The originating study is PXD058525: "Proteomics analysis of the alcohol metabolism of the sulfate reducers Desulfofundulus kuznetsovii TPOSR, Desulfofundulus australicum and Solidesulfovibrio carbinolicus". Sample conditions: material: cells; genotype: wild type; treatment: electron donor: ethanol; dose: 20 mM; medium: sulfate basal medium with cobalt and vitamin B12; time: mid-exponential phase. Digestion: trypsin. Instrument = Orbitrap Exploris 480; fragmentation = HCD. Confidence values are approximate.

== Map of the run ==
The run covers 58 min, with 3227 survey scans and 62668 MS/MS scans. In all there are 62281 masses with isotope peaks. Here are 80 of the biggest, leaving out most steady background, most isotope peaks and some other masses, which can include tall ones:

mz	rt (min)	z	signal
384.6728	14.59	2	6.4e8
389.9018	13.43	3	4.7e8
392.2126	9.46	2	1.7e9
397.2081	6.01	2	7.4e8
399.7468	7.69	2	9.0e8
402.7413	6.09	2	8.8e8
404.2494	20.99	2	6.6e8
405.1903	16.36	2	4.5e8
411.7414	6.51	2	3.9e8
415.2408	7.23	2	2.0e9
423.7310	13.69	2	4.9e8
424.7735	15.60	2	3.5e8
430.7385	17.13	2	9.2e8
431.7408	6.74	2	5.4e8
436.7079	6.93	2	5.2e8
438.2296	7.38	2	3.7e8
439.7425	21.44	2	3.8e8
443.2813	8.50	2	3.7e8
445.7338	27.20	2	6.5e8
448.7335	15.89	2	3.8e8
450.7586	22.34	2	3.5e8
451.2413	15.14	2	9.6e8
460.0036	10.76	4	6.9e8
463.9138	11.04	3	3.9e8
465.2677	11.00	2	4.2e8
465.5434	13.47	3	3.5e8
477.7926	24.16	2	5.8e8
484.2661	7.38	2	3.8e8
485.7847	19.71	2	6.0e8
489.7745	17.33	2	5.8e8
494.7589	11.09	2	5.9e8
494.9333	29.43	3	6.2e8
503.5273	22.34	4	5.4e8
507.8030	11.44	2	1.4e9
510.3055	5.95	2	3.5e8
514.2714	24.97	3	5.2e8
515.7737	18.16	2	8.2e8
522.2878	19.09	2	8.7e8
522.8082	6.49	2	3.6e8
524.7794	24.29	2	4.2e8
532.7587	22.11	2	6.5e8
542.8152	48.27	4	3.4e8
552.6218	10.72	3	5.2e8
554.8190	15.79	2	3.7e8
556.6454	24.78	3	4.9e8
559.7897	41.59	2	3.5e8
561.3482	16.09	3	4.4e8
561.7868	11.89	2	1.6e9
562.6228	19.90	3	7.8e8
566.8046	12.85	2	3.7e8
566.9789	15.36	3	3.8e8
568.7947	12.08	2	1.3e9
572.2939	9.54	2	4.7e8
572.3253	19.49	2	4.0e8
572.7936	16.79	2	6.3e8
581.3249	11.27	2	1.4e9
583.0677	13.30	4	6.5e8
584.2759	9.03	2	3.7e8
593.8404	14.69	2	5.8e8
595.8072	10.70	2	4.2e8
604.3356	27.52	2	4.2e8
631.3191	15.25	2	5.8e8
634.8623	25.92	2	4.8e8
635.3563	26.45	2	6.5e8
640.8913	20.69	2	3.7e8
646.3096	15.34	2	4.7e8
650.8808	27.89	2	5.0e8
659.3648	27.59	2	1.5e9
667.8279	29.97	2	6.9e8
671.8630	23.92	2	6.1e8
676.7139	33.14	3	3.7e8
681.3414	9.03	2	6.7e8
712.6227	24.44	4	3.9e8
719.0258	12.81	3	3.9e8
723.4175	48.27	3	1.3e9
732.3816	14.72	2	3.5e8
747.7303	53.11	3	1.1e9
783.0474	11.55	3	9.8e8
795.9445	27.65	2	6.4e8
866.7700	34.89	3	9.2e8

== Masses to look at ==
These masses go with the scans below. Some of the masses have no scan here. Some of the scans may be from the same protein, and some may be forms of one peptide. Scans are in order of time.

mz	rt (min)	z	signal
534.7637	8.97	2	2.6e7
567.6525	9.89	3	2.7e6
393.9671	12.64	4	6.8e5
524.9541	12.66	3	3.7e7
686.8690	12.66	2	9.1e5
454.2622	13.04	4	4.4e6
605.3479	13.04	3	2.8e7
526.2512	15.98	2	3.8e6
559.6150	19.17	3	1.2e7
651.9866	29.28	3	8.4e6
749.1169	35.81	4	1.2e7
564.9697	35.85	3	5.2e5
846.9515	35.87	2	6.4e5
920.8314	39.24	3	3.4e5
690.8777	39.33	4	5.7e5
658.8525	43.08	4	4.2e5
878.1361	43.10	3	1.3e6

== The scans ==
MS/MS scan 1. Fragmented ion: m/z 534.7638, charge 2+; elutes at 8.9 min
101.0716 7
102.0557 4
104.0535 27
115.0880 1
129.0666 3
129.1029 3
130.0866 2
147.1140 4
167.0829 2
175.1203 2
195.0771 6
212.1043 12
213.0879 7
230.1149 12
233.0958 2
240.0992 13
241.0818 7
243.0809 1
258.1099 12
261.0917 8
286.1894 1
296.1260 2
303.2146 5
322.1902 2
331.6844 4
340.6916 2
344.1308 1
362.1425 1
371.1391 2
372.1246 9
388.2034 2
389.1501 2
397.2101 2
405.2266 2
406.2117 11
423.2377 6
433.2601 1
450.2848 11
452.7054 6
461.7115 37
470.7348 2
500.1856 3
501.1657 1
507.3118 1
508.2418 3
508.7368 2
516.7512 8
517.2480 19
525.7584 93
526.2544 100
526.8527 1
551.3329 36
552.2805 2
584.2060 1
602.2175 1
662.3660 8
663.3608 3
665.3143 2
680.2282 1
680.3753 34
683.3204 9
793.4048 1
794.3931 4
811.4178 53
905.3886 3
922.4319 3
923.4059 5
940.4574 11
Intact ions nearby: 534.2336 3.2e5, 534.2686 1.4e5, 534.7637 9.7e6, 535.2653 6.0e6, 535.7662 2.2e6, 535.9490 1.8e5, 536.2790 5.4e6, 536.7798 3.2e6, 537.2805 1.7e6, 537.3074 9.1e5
Match: QEMETFRK, high, 99%
Ion assignments: 526.2544 = parent-17^2, 525.7584 = parent-18^2, 811.4178 = y6, 461.7115 = b7^2, 551.3329 = y4, 680.3753 = y5, 104.0535 = imm(M), 240.0992 = b2-18, 258.1099 = b2, 230.1149 = a2, 450.2848 = y3, 940.4574 = y7, 406.2117 = y6^2, 372.1246 = b3-17, 261.0917 = int. EM, 662.3660 = y5-18, 241.0818 = b2-17, 101.0716 = a1, 452.7054 = b7-18^2, 303.2146 = y2, 794.3931 = y6-17, 102.0557 = imm(E), 331.6844 = y5-18^2, 147.1140 = y1, 905.3886 = b7-17, 129.1029 = y1-18, 500.1856 = b4-18, 371.1391 = b3-18, 340.6916 = y5^2, 233.0958 = int. EM-28, 397.2101 = y6-18^2, 130.0866 = y1-17, 405.2266 = int. TFR, 470.7348 = y7^2, 389.1501 = b3, 793.4048 = y6-18, 344.1308 = int. MET-18, 602.2175 = b5-17, 433.2601 = y3-17, 286.1894 = y2-17, 243.0809 = int. EM-18, 362.1425 = int. MET, 501.1657 = b4-17

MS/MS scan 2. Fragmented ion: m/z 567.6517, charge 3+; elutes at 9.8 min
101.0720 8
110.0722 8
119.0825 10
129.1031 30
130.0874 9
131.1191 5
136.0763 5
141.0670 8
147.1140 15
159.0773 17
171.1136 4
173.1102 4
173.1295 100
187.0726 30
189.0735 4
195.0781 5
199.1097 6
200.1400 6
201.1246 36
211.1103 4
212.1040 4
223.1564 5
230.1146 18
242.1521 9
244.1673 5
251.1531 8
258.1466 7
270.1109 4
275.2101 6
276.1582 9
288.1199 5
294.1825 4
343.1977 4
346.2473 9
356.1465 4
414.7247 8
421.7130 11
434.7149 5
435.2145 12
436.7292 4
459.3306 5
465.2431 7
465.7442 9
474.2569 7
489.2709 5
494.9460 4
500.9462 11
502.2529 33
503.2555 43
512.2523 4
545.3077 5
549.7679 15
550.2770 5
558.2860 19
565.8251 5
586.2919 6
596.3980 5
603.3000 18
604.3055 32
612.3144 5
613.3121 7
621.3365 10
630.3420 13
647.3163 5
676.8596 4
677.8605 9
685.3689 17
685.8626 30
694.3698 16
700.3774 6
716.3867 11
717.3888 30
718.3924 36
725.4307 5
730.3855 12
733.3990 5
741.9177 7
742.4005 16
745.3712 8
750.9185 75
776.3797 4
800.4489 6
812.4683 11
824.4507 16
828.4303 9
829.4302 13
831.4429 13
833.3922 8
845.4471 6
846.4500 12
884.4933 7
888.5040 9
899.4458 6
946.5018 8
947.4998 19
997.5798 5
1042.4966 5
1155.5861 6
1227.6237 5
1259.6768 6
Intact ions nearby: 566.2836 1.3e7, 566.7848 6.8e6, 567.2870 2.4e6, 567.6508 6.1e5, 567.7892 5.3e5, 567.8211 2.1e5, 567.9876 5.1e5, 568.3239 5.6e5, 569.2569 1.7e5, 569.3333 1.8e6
Match: TVLQENKYEHIAKK, high, 99%
Ion assignments: 173.1295 = a2, 750.9185 = y12^2, 201.1246 = b2, 129.1031 = y1-18, 685.8626 = y11-17^2, 685.3689 = y11-18^2, 742.4005 = y12-17^2, 694.3698 = y11^2, 147.1140 = y1, 630.3420 = y10^2, 500.9462 = y12^3, 621.3365 = y10-18^2, 130.0874 = y1-17, 888.5040 = y7, 346.2473 = y3, 101.0720 = imm(Q), 110.0722 = imm(H), 741.9177 = y12-18^2, 613.3121 = b10-17^2, 1259.6768 = y10, 800.4489 = y13^2, 275.2101 = y2, 459.3306 = y4, 136.0763 = imm(Y), 565.8251 = y9^2, 596.3980 = y5, 725.4307 = y6
Another precursor seems to contribute: GETQLTPEEK, 2+, precursor 566.28. Ions: 187.0726 = b2, 276.1582 = y2, 288.1199 = b3, 502.2529 = y4, 603.3000 = y5, 716.3867 = y6

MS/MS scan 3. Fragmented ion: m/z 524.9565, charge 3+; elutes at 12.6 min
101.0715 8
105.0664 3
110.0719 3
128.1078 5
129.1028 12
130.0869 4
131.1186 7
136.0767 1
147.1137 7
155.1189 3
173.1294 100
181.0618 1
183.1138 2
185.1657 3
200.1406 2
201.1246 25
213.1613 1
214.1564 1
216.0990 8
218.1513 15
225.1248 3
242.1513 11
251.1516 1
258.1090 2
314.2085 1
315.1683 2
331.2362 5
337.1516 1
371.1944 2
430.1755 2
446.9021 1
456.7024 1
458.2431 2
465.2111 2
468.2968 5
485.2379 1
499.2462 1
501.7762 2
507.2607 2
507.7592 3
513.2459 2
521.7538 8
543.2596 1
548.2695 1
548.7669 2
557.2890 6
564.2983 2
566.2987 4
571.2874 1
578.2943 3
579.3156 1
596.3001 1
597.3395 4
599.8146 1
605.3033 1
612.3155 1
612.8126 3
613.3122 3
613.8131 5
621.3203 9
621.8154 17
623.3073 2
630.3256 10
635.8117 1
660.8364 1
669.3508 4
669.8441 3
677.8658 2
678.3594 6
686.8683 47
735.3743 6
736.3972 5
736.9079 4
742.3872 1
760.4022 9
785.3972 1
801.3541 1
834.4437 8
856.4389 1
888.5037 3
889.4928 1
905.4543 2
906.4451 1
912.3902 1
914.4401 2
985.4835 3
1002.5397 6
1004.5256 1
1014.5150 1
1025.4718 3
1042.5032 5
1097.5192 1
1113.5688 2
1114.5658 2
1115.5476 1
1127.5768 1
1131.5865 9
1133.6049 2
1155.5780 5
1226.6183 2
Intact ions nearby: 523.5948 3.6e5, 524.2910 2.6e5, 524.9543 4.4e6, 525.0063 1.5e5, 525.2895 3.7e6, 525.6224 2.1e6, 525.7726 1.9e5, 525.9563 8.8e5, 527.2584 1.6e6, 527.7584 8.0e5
Compared with scan 2, the neutral mass is about 128.09 Da lighter. Shared peaks include that scan's b2 and y1. Shifted by that mass, divided by the ion's charge: that scan's y4 to 331.2362 (y3 here), y6 to 597.3395 (y5 here), y7 to 760.4022 (y6 here), y9^2 to 501.7762 (y8^2 here), y10 to 1131.5865 (y9 here).
Match: TVLQENKYEHIAK, high, 99%
Ion assignments: 173.1294 = a2, 686.8683 = y11^2, 201.1246 = b2, 621.8154 = b10^2, 218.1513 = y2, 129.1028 = y1-18, 242.1513 = int. LQ, 630.3256 = y10^2, 1131.5865 = y9, 621.3203 = y10-18^2, 760.4022 = y6, 101.0715 = imm(Q), 147.1137 = y1, 557.2890 = y9-18^2, 678.3594 = b11^2, 1002.5397 = y8, 468.2968 = y4, 736.3972 = y12^2, 331.2362 = y3, 130.0869 = y1-17, 597.3395 = y5, 566.2987 = y9^2, 669.3508 = b11-18^2, 669.8441 = b11-17^2, 613.3122 = b10-18^2+i, 888.5037 = y7, 110.0719 = imm(H), 185.1657 = int. VL-28, 612.8126 = b10-18^2, 371.1944 = int. LQE, 677.8658 = y11-18^2, 1114.5658 = y9-17, 200.1406 = y2-18, 1113.5688 = y9-18, 258.1090 = int. QE, 501.7762 = y8^2, 183.1138 = b2-18, 430.1755 = int. YEH, 213.1613 = int. VL, 251.1516 = int. HI, 742.3872 = y6-18, 485.2379 = int. LQEN, 136.0767 = imm(Y), 543.2596 = int. YEHI, 314.2085 = b3, 214.1564 = int. LQ-28

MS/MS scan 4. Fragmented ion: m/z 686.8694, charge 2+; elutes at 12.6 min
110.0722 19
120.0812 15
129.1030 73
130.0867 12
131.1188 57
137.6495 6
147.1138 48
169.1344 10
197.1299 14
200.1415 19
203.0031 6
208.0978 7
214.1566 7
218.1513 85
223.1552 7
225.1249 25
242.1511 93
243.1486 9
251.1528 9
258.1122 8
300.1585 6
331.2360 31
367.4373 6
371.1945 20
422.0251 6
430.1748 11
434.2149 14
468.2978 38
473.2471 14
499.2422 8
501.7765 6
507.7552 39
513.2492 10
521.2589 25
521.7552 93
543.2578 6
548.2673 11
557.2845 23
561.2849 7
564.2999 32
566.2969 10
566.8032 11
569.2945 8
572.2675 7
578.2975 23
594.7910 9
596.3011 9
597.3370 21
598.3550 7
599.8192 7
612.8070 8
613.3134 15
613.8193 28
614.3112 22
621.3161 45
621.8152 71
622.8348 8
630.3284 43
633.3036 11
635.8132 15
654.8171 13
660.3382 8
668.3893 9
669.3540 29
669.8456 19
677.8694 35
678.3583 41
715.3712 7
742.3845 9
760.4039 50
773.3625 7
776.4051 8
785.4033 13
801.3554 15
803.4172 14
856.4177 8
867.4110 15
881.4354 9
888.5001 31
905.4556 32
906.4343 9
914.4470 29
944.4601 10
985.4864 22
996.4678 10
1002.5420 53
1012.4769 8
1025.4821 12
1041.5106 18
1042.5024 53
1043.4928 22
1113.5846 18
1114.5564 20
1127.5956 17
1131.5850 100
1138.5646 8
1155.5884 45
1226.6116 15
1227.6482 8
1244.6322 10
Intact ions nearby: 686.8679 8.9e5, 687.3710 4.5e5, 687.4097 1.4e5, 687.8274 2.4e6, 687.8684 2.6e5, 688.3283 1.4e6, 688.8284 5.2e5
Compared with scan 3, the neutral mass is about 200.12 Da lighter. The two peak together, so the shorter may have broken off the longer in the ion source. Recurring here: scan 3's y5, y6, y7, y8, y8^2, y9, y9^2 and y10^2. Shifted by that mass, divided by the ion's charge: scan 3's b10^2 to 521.7552 (b8^2 here), b11^2 to 578.2975 (b9^2 here).
Match: LQENKYEHIAK, high, 99%
Ion assignments: 1131.5850 = y9, 521.7552 = b8^2, 242.1511 = b2, 218.1513 = y2, 129.1030 = y1-18, 621.8152 = y10-17^2, 1042.5024 = b8, 1002.5420 = y8, 760.4039 = y6, 147.1138 = y1, 621.3161 = y10-18^2, 1155.5884 = b9, 630.3284 = y10^2, 678.3583 = parent-17^2, 468.2978 = y4, 677.8694 = parent-18^2, 331.2360 = y3, 888.5001 = y7, 613.8193 = b10^2, 225.1249 = b2-17, 578.2975 = b9^2, 597.3370 = y5, 371.1945 = b3, 1114.5564 = y9-17, 110.0722 = imm(H), 200.1415 = y2-18, 1113.5846 = y9-18, 1127.5956 = a9, 130.0867 = y1-17, 1025.4821 = b8-17, 566.8032 = y9^2+i, 430.1748 = int. YEH, 566.2969 = y9^2, 251.1528 = int. HI, 243.1486 = int. NK, 569.2945 = b9-18^2, 776.4051 = b6, 258.1122 = int. QE, 1138.5646 = b9-17, 214.1566 = a2, 223.1552 = int. HI-28, 501.7765 = y8^2, 543.2578 = int. YEHI

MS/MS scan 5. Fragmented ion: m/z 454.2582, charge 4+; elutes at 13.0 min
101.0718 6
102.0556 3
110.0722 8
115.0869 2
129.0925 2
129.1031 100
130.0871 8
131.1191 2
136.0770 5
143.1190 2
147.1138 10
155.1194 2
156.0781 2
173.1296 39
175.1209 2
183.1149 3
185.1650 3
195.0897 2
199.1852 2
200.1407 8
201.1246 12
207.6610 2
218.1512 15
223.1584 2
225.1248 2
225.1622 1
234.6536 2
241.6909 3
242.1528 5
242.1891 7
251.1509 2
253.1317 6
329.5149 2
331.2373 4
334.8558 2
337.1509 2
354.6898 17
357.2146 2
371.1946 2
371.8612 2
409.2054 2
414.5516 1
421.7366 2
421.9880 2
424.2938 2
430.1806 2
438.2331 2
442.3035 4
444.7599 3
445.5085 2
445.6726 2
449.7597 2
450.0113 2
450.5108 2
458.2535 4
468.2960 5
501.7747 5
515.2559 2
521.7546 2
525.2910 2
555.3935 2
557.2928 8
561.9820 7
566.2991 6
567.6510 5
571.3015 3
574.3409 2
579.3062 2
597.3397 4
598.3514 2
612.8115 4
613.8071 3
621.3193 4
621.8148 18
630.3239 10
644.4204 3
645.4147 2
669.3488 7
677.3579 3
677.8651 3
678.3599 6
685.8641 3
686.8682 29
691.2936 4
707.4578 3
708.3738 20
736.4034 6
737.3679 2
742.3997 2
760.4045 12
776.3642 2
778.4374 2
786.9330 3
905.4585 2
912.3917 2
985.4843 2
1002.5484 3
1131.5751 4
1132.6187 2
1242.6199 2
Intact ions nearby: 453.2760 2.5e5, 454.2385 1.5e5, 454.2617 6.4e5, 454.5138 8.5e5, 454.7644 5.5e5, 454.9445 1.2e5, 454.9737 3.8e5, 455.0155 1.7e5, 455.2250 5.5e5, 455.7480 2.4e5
Against scan 3, the neutral mass is about 241.16 Da heavier. Shared peaks include scan 3's y6, y8, y8^2, y9, y9^2, y10^2, y11^2 and y12^2. Moved by the same mass, divided by the ion's charge: that scan's b10^2 to 742.3997 (b12^2 here).
Match: LKTVLQENKYEHIAK, fairly high, 90%
Ion assignments: 129.1031 = y1-18, 686.8682 = y11^2, 621.8148 = y10-17^2, 218.1512 = y2, 201.1246 = y2-17, 760.4045 = y6, 147.1138 = y1, 630.3239 = y10^2, 200.1407 = y2-18, 130.0871 = y1-17, 557.2928 = y9-18^2, 110.0722 = imm(H), 242.1891 = b2, 101.0718 = imm(Q), 566.2991 = y9^2, 678.3599 = y11-17^2, 736.4034 = y12^2, 501.7747 = y8^2, 242.1528 = int. LQ, 468.2960 = y4, 136.0770 = imm(Y), 567.6510 = y14^3, 1131.5751 = y9, 331.2373 = y3, 621.3193 = y10-18^2, 458.2535 = y11^3, 597.3397 = y5, 442.3035 = b4, 786.9330 = y13^2, 1002.5484 = y8, 677.8651 = y11-18^2, 102.0556 = imm(E), 444.7599 = y7^2, 449.7597 = parent-18^4, 742.3997 = b12^2, 1242.6199 = y10-17, 424.2938 = b4-18, 371.1946 = int. LQE, 555.3935 = b5, 234.6536 = y4^2, 251.1509 = int. HI, 334.8558 = y8^3, 450.0113 = parent-17^4, 223.1584 = int. HI-28, 225.1622 = b2-17

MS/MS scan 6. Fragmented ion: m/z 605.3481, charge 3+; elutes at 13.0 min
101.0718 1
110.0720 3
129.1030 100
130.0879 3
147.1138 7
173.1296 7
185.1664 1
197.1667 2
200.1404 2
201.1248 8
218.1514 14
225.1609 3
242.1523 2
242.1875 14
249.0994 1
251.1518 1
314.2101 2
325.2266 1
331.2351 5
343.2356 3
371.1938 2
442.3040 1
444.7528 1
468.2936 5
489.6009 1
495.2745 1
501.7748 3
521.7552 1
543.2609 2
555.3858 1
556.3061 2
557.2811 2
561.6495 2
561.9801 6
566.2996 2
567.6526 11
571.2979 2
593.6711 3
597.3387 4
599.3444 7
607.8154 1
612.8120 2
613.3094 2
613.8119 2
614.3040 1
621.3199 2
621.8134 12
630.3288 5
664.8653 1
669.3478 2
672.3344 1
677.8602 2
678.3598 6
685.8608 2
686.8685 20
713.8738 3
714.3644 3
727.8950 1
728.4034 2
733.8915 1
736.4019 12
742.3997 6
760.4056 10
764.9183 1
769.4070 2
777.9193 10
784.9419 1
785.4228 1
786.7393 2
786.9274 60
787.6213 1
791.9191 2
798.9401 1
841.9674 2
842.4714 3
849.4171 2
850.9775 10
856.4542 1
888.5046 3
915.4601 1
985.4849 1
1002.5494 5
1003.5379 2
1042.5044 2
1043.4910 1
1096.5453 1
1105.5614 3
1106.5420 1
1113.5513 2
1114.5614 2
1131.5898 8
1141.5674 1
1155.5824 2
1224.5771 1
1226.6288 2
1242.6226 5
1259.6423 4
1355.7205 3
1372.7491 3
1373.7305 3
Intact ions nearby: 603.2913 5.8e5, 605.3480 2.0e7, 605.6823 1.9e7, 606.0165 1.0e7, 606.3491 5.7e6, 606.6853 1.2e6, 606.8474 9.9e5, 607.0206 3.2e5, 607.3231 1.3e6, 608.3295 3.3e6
Same neutral mass as scan 5, in a different charge state and at about the same time. Recurring here: that scan's y8^2, y9, y9^2, y10^2, y11^2, y12^2, y13^2 and y14^3.
Match: LKTVLQENKYEHIAK, high, 99%
Ion assignments: 129.1030 = y1-18, 786.9274 = y13^2, 686.8685 = y11^2, 242.1875 = b2, 218.1514 = y2, 621.8134 = y10-17^2, 736.4019 = y12^2, 567.6526 = y14^3, 850.9775 = y14^2, 777.9193 = y13-18^2, 760.4056 = y6, 201.1248 = y2-17, 1131.5898 = y9, 147.1138 = y1, 599.3444 = parent-18^3, 678.3598 = y11-17^2, 742.3997 = b12^2, 1242.6226 = y10-17, 331.2351 = y3, 468.2936 = y4, 1002.5494 = y8, 630.3288 = y10^2, 597.3387 = y5, 1259.6423 = y10, 1372.7491 = y11, 842.4714 = y14-17^2, 343.2356 = b3, 888.5046 = y7, 1355.7205 = y11-17, 130.0879 = y1-17, 110.0720 = imm(H), 501.7748 = y8^2, 225.1609 = b2-17, 314.2101 = y3-17, 621.3199 = y10-18^2, 677.8602 = y11-18^2, 841.9674 = y14-18^2, 242.1523 = int. LQ, 566.2996 = y9^2, 200.1404 = y2-18, 1114.5614 = y9-17, 543.2609 = int. YEHI, 371.1938 = int. LQE, 251.1518 = int. HI, 664.8653 = b11-18^2, 442.3040 = b4, 555.3858 = b5, 325.2266 = b3-18, 798.9401 = b13^2, 101.0718 = imm(Q), 727.8950 = y12-17^2, 733.8915 = b12-17^2, 444.7528 = y7^2

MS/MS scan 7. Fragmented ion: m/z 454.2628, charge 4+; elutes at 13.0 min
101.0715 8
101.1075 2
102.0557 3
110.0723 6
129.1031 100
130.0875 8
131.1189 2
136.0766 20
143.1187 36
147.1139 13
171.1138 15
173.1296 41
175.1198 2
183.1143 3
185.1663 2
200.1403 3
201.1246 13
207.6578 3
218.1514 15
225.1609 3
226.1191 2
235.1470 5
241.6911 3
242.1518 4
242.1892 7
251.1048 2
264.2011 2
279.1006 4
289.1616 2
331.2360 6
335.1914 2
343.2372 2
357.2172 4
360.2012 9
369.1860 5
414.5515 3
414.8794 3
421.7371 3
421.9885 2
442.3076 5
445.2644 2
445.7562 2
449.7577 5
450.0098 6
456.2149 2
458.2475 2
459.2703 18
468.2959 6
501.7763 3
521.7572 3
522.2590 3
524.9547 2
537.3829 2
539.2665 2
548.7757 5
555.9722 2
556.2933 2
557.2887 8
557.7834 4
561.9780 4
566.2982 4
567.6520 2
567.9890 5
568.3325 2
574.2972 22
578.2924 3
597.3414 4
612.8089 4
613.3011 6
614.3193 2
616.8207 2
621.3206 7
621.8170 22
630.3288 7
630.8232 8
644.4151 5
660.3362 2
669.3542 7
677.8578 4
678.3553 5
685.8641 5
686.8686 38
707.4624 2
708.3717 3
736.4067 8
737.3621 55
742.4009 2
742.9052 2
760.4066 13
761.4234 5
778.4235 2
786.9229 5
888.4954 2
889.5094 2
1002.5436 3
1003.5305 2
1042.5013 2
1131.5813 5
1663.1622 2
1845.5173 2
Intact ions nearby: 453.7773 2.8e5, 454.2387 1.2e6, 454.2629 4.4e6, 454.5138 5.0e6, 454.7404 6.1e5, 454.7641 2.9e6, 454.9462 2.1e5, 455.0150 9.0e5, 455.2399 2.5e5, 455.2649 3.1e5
The same neutral mass as scan 6, at another charge and at about the same time. Shared peaks include that scan's y8^2, y9, y9^2, y10^2, y11^2, y12^2, y13^2 and y14^3.
Match: LKTVLQENKYEHIAK, high, 99%
Ion assignments: 129.1031 = y1-18, 686.8686 = y11^2, 621.8170 = y10-17^2, 136.0766 = imm(Y), 218.1514 = y2, 760.4066 = y6, 147.1139 = y1, 201.1246 = y2-17, 557.2887 = y9-18^2, 101.0715 = imm(Q), 130.0875 = y1-17, 736.4067 = y12^2, 242.1892 = b2, 630.3288 = y10^2, 621.3206 = y10-18^2, 331.2360 = y3, 468.2959 = y4, 450.0098 = parent-17^4, 110.0723 = imm(H), 449.7577 = parent-18^4, 786.9229 = y13^2, 1131.5813 = y9, 442.3076 = b4, 678.3553 = y11-17^2, 597.3414 = y5, 566.2982 = y9^2, 557.7834 = y9-17^2, 677.8578 = y11-18^2, 1002.5436 = y8, 200.1403 = y2-18, 225.1609 = b2-17, 501.7763 = y8^2, 102.0557 = imm(E), 524.9547 = y13^3, 458.2475 = y11^3, 888.4954 = y7, 742.9052 = b12^2+i, 567.6520 = y14^3, 742.4009 = b12^2, 101.1075 = imm(K), 778.4235 = y13-17^2, 537.3829 = b5-18, 343.2372 = b3
Another precursor seems to contribute: AVYDVANR, 2+, precursor 454.24. Ions: 171.1138 = b2, 175.1198 = y1, 289.1616 = y2, 360.2012 = y3, 459.2703 = y4, 574.2972 = y5, 737.3621 = y6

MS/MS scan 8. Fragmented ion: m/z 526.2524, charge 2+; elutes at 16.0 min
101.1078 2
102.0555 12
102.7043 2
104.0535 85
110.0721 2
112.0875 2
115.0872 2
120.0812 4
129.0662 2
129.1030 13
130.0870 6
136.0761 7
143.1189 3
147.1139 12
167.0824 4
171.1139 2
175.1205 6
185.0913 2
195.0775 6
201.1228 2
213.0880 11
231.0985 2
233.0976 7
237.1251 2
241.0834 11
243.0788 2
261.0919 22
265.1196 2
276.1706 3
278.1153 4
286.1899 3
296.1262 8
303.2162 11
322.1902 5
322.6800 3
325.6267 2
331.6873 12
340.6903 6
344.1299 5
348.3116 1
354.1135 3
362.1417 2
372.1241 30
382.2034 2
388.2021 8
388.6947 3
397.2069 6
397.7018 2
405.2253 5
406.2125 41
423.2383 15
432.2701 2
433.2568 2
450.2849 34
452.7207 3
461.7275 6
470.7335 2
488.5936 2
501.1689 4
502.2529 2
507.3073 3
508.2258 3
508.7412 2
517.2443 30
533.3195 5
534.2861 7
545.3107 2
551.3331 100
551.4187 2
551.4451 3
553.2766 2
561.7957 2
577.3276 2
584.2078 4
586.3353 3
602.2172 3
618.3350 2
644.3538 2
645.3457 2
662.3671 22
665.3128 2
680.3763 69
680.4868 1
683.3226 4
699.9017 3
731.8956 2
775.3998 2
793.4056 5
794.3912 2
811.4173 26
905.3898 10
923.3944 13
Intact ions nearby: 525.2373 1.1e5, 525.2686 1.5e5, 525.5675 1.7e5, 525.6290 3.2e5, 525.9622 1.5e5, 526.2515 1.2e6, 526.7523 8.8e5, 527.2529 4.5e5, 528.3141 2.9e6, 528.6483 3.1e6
Compared with scan 1, the neutral mass is about 17.02 Da lighter. Recurring here: scan 1's y2, y3, y4, y5, y5^2, y6, y6^2 and y7^2. Shifted by that mass: scan 1's b2 to 241.0834, b3 to 372.1241.
Match: [Gln->pyro-Glu]-QEMETFRK, high, 99%
Ion assignments: 551.3331 = y4, 104.0535 = imm(M), 680.3763 = y5, 406.2125 = y6^2, 450.2849 = y3, 517.2443 = parent-18^2, 372.1241 = b3, 811.4173 = y6, 261.0919 = int. EM, 662.3671 = y5-18, 129.1030 = y1-18, 102.0555 = imm(E), 331.6873 = y5-18^2, 147.1139 = y1, 241.0834 = b2, 303.2162 = y2, 213.0880 = a2, 905.3898 = b7, 233.0976 = int. EM-28, 397.2069 = y6-18^2, 461.7275 = y7-18^2, 340.6903 = y5^2, 130.0870 = y1-17, 405.2253 = int. TFR, 533.3195 = y4-18, 344.1299 = a3, 793.4056 = y6-18, 501.1689 = b4, 584.2078 = b5-18, 120.0812 = imm(F), 276.1706 = y4^2, 354.1135 = b3-18, 602.2172 = b5, 286.1899 = y2-17, 362.1417 = int. MET, 397.7018 = y6-17^2, 433.2568 = y3-17, 231.0985 = int. ET, 243.0788 = int. EM-18, 794.3912 = y6-17, 101.1078 = imm(K), 470.7335 = y7^2, 112.0875 = imm(R-17)

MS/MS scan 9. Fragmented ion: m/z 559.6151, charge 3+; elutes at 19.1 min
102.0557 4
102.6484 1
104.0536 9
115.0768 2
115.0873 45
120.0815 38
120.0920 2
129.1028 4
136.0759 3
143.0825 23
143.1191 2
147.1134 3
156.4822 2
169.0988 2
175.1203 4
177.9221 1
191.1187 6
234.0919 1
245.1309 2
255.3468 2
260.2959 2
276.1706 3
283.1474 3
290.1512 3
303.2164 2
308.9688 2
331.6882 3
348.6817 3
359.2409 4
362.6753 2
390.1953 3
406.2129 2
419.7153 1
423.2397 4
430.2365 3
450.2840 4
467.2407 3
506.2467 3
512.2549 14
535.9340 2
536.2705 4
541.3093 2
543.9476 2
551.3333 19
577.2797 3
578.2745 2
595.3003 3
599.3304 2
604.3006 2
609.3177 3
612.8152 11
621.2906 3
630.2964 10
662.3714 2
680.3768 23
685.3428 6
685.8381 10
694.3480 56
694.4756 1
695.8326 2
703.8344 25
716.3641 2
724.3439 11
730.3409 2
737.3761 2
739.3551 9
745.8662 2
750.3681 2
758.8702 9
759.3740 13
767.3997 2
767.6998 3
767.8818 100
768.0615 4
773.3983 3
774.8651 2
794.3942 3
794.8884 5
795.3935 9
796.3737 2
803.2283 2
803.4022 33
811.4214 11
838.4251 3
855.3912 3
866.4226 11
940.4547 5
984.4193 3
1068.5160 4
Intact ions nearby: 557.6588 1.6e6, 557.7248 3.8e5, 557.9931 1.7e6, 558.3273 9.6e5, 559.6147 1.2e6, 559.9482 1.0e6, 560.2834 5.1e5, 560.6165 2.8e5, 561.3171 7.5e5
Relative to scan 1, this peptide measures about 608.31 Da heavier. Recurring here: that scan's y1, y2, y3, y4, y5, y6, y6^2 and y7. Shifted by that mass: that scan's b2 to 866.4226 (b7 here).
Match: AAFYRQEMETFRK, high, 99%
Ion assignments: 767.8818 = y11^2, 694.3480 = y10^2, 115.0873 = a2, 120.0815 = imm(F), 803.4022 = y12^2, 143.0825 = b2, 680.3768 = y5, 551.3333 = y4, 512.2549 = y11^3, 759.3740 = y11-17^2, 612.8152 = y9^2, 811.4214 = y6, 866.4226 = b7, 685.8381 = y10-17^2, 758.8702 = y11-18^2, 795.3935 = y12-17^2+i, 104.0536 = imm(M), 685.3428 = y10-18^2, 794.8884 = y12-17^2, 940.4547 = y7, 450.2840 = y3, 102.0557 = imm(E), 129.1028 = y1-18, 1068.5160 = y8, 595.3003 = int. FYRQ, 838.4251 = a7, 577.2797 = int. YRQE, 136.0759 = imm(Y), 276.1706 = y4^2, 794.3942 = y6-17, 331.6882 = y5-18^2, 609.3177 = b5, 147.1134 = y1, 467.2407 = int. FYR, 290.1512 = b3, 406.2129 = y6^2, 662.3714 = y5-18, 604.3006 = y9-17^2, 737.3761 = b6, 535.9340 = y12^3, 303.2164 = y2

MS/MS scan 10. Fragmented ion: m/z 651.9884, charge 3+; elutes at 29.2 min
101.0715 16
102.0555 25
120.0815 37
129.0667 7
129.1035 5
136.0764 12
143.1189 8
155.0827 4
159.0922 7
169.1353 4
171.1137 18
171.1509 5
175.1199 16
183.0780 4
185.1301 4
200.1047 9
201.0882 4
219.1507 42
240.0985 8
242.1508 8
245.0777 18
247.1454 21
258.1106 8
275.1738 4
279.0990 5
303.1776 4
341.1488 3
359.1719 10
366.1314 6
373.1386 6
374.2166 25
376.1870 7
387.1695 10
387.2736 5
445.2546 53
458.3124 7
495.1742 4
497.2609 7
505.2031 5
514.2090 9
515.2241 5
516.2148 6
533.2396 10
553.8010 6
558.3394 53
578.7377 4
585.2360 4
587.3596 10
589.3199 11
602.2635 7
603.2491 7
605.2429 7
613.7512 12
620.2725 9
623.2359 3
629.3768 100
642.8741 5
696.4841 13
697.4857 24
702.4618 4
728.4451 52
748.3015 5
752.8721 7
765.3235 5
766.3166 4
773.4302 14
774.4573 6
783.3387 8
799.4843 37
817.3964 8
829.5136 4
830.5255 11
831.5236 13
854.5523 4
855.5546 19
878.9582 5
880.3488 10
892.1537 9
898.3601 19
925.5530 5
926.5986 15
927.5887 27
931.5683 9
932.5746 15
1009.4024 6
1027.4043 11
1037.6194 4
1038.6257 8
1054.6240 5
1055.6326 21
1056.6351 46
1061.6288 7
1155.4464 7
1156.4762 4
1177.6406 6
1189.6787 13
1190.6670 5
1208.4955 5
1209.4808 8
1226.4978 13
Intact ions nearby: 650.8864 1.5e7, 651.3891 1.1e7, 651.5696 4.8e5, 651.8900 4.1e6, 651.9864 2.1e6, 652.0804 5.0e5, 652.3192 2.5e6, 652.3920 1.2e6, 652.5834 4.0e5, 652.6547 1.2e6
Match: QAGFESYDEQAVALAAQR, high, 99%
Ion assignments: 629.3768 = y6, 445.2546 = y4, 558.3394 = y5, 728.4451 = y7, 120.0815 = imm(F), 799.4843 = y8, 102.0555 = imm(E), 374.2166 = y3, 898.3601 = b8, 171.1137 = int. AV, 245.0777 = int. DE, 101.0715 = a1, 175.1199 = y1, 1226.4978 = b11, 136.0764 = imm(Y), 1027.4043 = b9, 533.2396 = b5, 387.1695 = b4-17, 880.3488 = b8-18, 200.1047 = b2, 620.2725 = b6, 258.1106 = int. EQ, 242.1508 = int. AVA, 1209.4808 = b11-17, 143.1189 = int. AV-28, 240.0985 = b3-17, 783.3387 = b7, 602.2635 = b6-18, 129.0667 = int. AG, 603.2491 = b6-17, 516.2148 = b5-17, 366.1314 = int. SYD, 373.1386 = int. DEQ, 1009.4024 = b9-18, 1208.4955 = b11-18, 515.2241 = b5-18, 279.0990 = int. YD, 765.3235 = b7-18, 766.3166 = b7-17, 183.0780 = b2-17, 185.1301 = int. AL, 495.1742 = int. ESYD, 303.1776 = y2

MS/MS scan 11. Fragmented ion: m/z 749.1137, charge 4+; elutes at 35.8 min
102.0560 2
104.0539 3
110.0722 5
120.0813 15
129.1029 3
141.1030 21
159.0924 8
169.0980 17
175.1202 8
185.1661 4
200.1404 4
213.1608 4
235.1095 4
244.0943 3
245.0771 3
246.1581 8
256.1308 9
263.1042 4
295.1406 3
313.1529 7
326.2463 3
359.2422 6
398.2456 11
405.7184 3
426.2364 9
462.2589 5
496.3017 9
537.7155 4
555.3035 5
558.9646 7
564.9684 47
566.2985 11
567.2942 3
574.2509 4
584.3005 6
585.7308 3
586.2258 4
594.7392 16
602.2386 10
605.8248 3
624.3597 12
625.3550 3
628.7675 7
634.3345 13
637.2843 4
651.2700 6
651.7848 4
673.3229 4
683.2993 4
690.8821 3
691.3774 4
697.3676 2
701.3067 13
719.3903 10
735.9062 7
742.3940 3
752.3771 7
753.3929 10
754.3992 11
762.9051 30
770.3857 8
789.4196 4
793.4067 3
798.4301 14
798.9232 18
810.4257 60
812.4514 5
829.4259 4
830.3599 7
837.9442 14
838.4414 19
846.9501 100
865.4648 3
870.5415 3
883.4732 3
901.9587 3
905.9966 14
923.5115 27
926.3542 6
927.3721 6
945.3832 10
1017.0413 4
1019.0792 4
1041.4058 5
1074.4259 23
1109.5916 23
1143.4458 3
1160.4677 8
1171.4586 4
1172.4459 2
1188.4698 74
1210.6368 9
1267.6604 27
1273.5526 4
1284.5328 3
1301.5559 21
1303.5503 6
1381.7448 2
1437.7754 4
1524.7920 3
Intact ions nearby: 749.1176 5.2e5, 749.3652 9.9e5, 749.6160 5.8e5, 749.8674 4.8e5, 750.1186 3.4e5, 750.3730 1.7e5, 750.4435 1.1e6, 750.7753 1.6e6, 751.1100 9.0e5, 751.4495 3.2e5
Match: FDMAHVEDENIPASGLGTWLGEQHLAR, high, 99%
Ion assignments: 846.9501 = y16^2, 1188.4698 = b10, 810.4257 = y7, 564.9684 = y16^3, 762.9051 = y14^2, 1267.6604 = y11, 923.5115 = y8, 1109.5916 = y9, 1074.4259 = b9, 141.1030 = int. PA-28, 1301.5559 = b11, 838.4414 = y16-17^2, 169.0980 = int. PA, 594.7392 = b10^2, 120.0813 = imm(F), 837.9442 = y16-18^2, 798.4301 = y15^2, 701.3067 = b6, 634.3345 = y11^2, 624.3597 = y5, 945.3832 = b8, 602.2386 = b5, 719.3903 = y13^2, 496.3017 = y4, 426.2364 = int. PASGL, 1210.6368 = y10, 256.1308 = int. PAS, 159.0924 = imm(W), 246.1581 = y2, 1160.4677 = a10, 175.1202 = y1, 830.3599 = b7, 313.1529 = int. PASG, 359.2422 = y3, 927.3721 = b8-18, 110.0722 = imm(H), 462.2589 = y8^2, 555.3035 = y9^2, 586.2258 = b10-17^2, 574.2509 = a5, 263.1042 = b2, 1273.5526 = a11, 691.3774 = y12^2+i, 537.7155 = b9^2, 1437.7754 = y13, 235.1095 = a2, 789.4196 = y15-18^2, 683.2993 = b6-18, 1524.7920 = y14, 405.7184 = y7^2, 690.8821 = y12^2, 585.7308 = b10-18^2, 793.4067 = y7-17, 244.0943 = int. EN, 605.8248 = y10^2, 245.0771 = int. ED, 1284.5328 = b11-17, 104.0539 = imm(M), 102.0560 = imm(E)

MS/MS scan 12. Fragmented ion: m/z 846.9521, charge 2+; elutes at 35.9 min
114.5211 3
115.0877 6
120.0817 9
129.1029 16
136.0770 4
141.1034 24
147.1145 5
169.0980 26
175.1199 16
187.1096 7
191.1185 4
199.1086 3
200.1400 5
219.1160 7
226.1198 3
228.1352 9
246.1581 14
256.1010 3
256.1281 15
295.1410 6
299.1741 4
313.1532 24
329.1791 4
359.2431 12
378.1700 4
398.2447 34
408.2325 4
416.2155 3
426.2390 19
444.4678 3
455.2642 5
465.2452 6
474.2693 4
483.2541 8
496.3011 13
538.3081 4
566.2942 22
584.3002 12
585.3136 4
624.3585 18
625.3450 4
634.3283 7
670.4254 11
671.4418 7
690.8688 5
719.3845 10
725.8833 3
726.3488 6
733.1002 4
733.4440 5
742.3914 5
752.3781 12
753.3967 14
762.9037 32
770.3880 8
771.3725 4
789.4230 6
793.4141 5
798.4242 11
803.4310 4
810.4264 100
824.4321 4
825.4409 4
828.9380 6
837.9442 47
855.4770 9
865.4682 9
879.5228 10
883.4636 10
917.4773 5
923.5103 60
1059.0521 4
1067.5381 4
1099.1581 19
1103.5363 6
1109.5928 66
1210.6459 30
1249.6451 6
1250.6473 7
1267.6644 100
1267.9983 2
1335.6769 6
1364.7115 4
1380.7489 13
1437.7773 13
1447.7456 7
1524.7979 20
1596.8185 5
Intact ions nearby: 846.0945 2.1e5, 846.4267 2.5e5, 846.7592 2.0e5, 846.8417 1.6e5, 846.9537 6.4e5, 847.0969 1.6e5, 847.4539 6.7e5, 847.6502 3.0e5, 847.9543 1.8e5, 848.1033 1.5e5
Compared with scan 11, this peptide measures about 1300.54 Da lighter. Recurring here: scan 11's y11, y11^2, y12^2, y13, y13^2, y14, y14^2 and y15^2.
Match: PASGLGTWLGEQHLAR, high, 99%
Ion assignments: 1267.6644 = y11, 810.4264 = y7, 1109.5928 = y9, 923.5103 = y8, 837.9442 = parent-18^2, 398.2447 = a5, 762.9037 = y14^2, 1210.6459 = y10, 169.0980 = b2, 141.1034 = a2, 313.1532 = b4, 566.2942 = b7-18, 1524.7979 = y14, 426.2390 = b5, 624.3585 = y5, 175.1199 = y1, 256.1281 = b3, 753.3967 = y6, 246.1581 = y2, 496.3011 = y4, 1437.7773 = y13, 1380.7489 = y12, 584.3002 = b7, 359.2431 = y3, 752.3781 = b8-18, 798.4242 = y15^2, 719.3845 = y13^2, 883.4636 = b9, 865.4682 = b9-18, 228.1352 = a3, 855.4770 = a9, 770.3880 = b8, 483.2541 = b6, 1447.7456 = b14, 1250.6473 = y11-17, 634.3283 = y11^2, 1249.6451 = y11-18, 465.2452 = b6-18, 789.4230 = y15-18^2, 295.1410 = b4-18, 455.2642 = a6, 690.8688 = y12^2, 742.3914 = a8, 793.4141 = y7-17, 408.2325 = b5-18

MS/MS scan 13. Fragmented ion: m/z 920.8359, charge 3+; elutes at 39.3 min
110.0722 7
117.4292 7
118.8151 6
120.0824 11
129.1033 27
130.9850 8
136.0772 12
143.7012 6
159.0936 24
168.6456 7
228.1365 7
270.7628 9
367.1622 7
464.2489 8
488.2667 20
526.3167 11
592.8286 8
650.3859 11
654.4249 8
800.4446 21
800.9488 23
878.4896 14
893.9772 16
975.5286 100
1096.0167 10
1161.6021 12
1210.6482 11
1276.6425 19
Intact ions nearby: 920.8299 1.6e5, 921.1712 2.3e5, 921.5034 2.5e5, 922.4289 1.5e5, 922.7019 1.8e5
Match: KLFHKPVLYATWDWPGTVFDALR, low, 60%
Ion assignments: 975.5286 = y9, 159.0936 = imm(W), 800.9488 = b13^2+i, 800.4446 = b13^2, 488.2667 = y9^2, 1276.6425 = y11, 878.4896 = y8, 136.0772 = imm(Y), 1161.6021 = y10, 120.0824 = imm(F), 526.3167 = b4, 654.4249 = b5, 110.0722 = imm(H)

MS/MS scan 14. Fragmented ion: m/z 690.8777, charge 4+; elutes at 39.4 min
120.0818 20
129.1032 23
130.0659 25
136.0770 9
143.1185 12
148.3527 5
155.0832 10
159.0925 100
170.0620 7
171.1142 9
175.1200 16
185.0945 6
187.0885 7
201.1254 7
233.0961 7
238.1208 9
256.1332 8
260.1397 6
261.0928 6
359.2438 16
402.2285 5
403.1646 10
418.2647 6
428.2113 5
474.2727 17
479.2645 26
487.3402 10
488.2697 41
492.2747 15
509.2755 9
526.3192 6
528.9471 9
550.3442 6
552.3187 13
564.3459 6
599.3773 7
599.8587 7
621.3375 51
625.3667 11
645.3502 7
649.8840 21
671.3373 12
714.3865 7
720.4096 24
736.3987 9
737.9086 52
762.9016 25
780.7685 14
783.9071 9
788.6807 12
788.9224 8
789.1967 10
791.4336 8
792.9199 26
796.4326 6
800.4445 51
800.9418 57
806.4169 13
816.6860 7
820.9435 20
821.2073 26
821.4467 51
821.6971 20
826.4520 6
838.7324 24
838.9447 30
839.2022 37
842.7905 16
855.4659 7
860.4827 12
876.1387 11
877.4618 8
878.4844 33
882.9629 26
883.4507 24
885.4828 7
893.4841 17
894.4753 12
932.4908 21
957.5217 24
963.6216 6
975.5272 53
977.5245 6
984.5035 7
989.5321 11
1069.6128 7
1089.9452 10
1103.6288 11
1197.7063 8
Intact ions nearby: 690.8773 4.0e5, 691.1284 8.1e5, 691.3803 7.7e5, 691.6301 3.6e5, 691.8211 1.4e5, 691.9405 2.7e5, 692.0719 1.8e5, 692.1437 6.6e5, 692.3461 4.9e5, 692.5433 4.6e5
Match: KLFHKPVLYATWDWPGTVFDALR, high, 99%
Ion assignments: 159.0925 = imm(W), 800.9418 = b13^2+i, 975.5272 = y9, 821.4467 = y7, 800.4445 = b13^2, 621.3375 = y5, 488.2697 = y9^2, 878.4844 = y8, 479.2645 = y9-18^2, 720.4096 = y6, 957.5217 = y9-18, 649.8840 = b11^2, 120.0818 = imm(F), 893.4841 = b14^2, 474.2727 = y4, 175.1200 = y1, 359.2438 = y3, 860.4827 = y8-18, 155.0832 = int. PG, 403.1646 = int. TWD, 136.0770 = imm(Y), 238.1208 = int. PGT-18, 1197.7063 = b10, 791.4336 = b13-18^2, 256.1332 = int. PGT, 201.1254 = int. TV, 963.6216 = b8, 526.3192 = b4, 402.2285 = y7-18^2

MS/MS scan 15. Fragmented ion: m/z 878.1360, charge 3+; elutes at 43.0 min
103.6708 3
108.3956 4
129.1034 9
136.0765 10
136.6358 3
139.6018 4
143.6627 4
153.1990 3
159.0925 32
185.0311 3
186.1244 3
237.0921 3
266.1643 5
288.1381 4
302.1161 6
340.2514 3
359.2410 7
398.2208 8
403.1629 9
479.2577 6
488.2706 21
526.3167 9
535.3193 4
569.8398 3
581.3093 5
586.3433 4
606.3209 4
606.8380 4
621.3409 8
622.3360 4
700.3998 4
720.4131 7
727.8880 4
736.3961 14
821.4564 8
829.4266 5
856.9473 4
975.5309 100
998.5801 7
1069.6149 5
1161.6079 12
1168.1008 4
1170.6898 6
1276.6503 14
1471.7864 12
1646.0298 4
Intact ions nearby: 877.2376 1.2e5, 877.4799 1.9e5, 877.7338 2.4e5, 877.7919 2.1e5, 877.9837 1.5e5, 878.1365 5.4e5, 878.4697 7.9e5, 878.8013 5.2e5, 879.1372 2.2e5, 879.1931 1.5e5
Relative to scan 14, this peptide measures about 128.10 Da lighter. Recurring here: scan 14's y3, y5, y6, y7, y9 and y9^2. Moved by the same mass, divided by the ion's charge: scan 14's b4 to 398.2208 (b3 here), b10 to 1069.6149 (b9 here), b13^2 to 736.3961 (b12^2 here), b14^2 to 829.4266 (b13^2 here).
Match: LFHKPVLYATWDWPGTVFDALR, high, 99%
Ion assignments: 975.5309 = y9, 159.0925 = imm(W), 488.2706 = y9^2, 1276.6503 = y11, 736.3961 = b12^2, 1471.7864 = b12, 1161.6079 = y10, 136.0765 = imm(Y), 526.3167 = b4, 403.1629 = int. TWD, 821.4564 = y7, 621.3409 = y5, 398.2208 = b3, 359.2410 = y3, 998.5801 = b8, 720.4131 = y6, 302.1161 = int. WD, 479.2577 = y9-18^2, 1170.6898 = b10, 581.3093 = y10^2, 1069.6149 = b9, 266.1643 = int. HK, 829.4266 = b13^2, 535.3193 = b9^2, 288.1381 = int. TW, 727.8880 = b12-17^2

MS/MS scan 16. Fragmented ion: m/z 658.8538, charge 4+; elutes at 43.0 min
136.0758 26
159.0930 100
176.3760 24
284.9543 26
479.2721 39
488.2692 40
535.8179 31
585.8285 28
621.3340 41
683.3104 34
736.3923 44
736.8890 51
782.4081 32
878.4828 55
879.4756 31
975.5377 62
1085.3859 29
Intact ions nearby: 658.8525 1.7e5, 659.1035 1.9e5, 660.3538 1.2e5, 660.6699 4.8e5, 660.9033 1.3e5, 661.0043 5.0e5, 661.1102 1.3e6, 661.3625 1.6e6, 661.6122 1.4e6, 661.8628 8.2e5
The same neutral mass as scan 15, at another charge and at about the same time. Recurring here: that scan's b12^2, y5, y9 and y9^2.
Match: LFHKPVLYATWDWPGTVFDALR, fairly high, 90%
Ion assignments: 159.0930 = imm(W), 975.5377 = y9, 878.4828 = y8, 736.8890 = b12^2+i, 736.3923 = b12^2, 621.3340 = y5, 488.2692 = y9^2, 479.2721 = y9-18^2, 782.4081 = b20^3, 585.8285 = b10^2, 136.0758 = imm(Y)

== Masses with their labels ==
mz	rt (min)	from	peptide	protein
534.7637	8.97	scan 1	QEMETFRK	Phosphoenolpyruvate synthase (A0A4P6HLI7)
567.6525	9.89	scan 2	TVLQENKYEHIAKK	Phosphoenolpyruvate synthase (A0A4P6HLI7)
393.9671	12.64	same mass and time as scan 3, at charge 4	TVLQENKYEHIAK	Phosphoenolpyruvate synthase (A0A4P6HLI7)
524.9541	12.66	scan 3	TVLQENKYEHIAK	Phosphoenolpyruvate synthase (A0A4P6HLI7)
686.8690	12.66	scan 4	LQENKYEHIAK	Phosphoenolpyruvate synthase (A0A4P6HLI7)
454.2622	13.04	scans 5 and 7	LKTVLQENKYEHIAK	Phosphoenolpyruvate synthase (A0A4P6HLI7)
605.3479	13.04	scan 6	LKTVLQENKYEHIAK	Phosphoenolpyruvate synthase (A0A4P6HLI7)
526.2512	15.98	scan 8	[Gln->pyro-Glu]-QEMETFRK	Phosphoenolpyruvate synthase (A0A4P6HLI7)
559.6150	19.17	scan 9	AAFYRQEMETFRK	Phosphoenolpyruvate synthase (A0A4P6HLI7)
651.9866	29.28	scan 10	QAGFESYDEQAVALAAQR	Phosphoenolpyruvate synthase (A0A4P6HLI7)
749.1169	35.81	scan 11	FDMAHVEDENIPASGLGTWLGEQHLAR	Phosphoenolpyruvate synthase (A0A4P6HLI7)
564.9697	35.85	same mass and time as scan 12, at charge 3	PASGLGTWLGEQHLAR	Phosphoenolpyruvate synthase (A0A4P6HLI7)
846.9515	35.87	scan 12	PASGLGTWLGEQHLAR	Phosphoenolpyruvate synthase (A0A4P6HLI7)
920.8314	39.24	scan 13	KLFHKPVLYATWDWPGTVFDALR (uncertain)	Phosphoenolpyruvate synthase (A0A4P6HLI7), if the peptide is right
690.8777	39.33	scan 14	KLFHKPVLYATWDWPGTVFDALR	Phosphoenolpyruvate synthase (A0A4P6HLI7)
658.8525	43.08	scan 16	LFHKPVLYATWDWPGTVFDALR	Phosphoenolpyruvate synthase (A0A4P6HLI7)
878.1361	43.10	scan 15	LFHKPVLYATWDWPGTVFDALR	Phosphoenolpyruvate synthase (A0A4P6HLI7)

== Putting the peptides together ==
- Scans 1, 2, 3, 4, 5, 6, 7, 8, 9, 10, 11, 12, 14, 15 and 16: 11 peptides of Phosphoenolpyruvate synthase (C3Y92_12885, A0A4P6HLI7, Solidesulfovibrio carbinolicus). These scans cover residues 1066-1108 and 1139-1191 of its 1195 residues. Scan 13 may belong here too.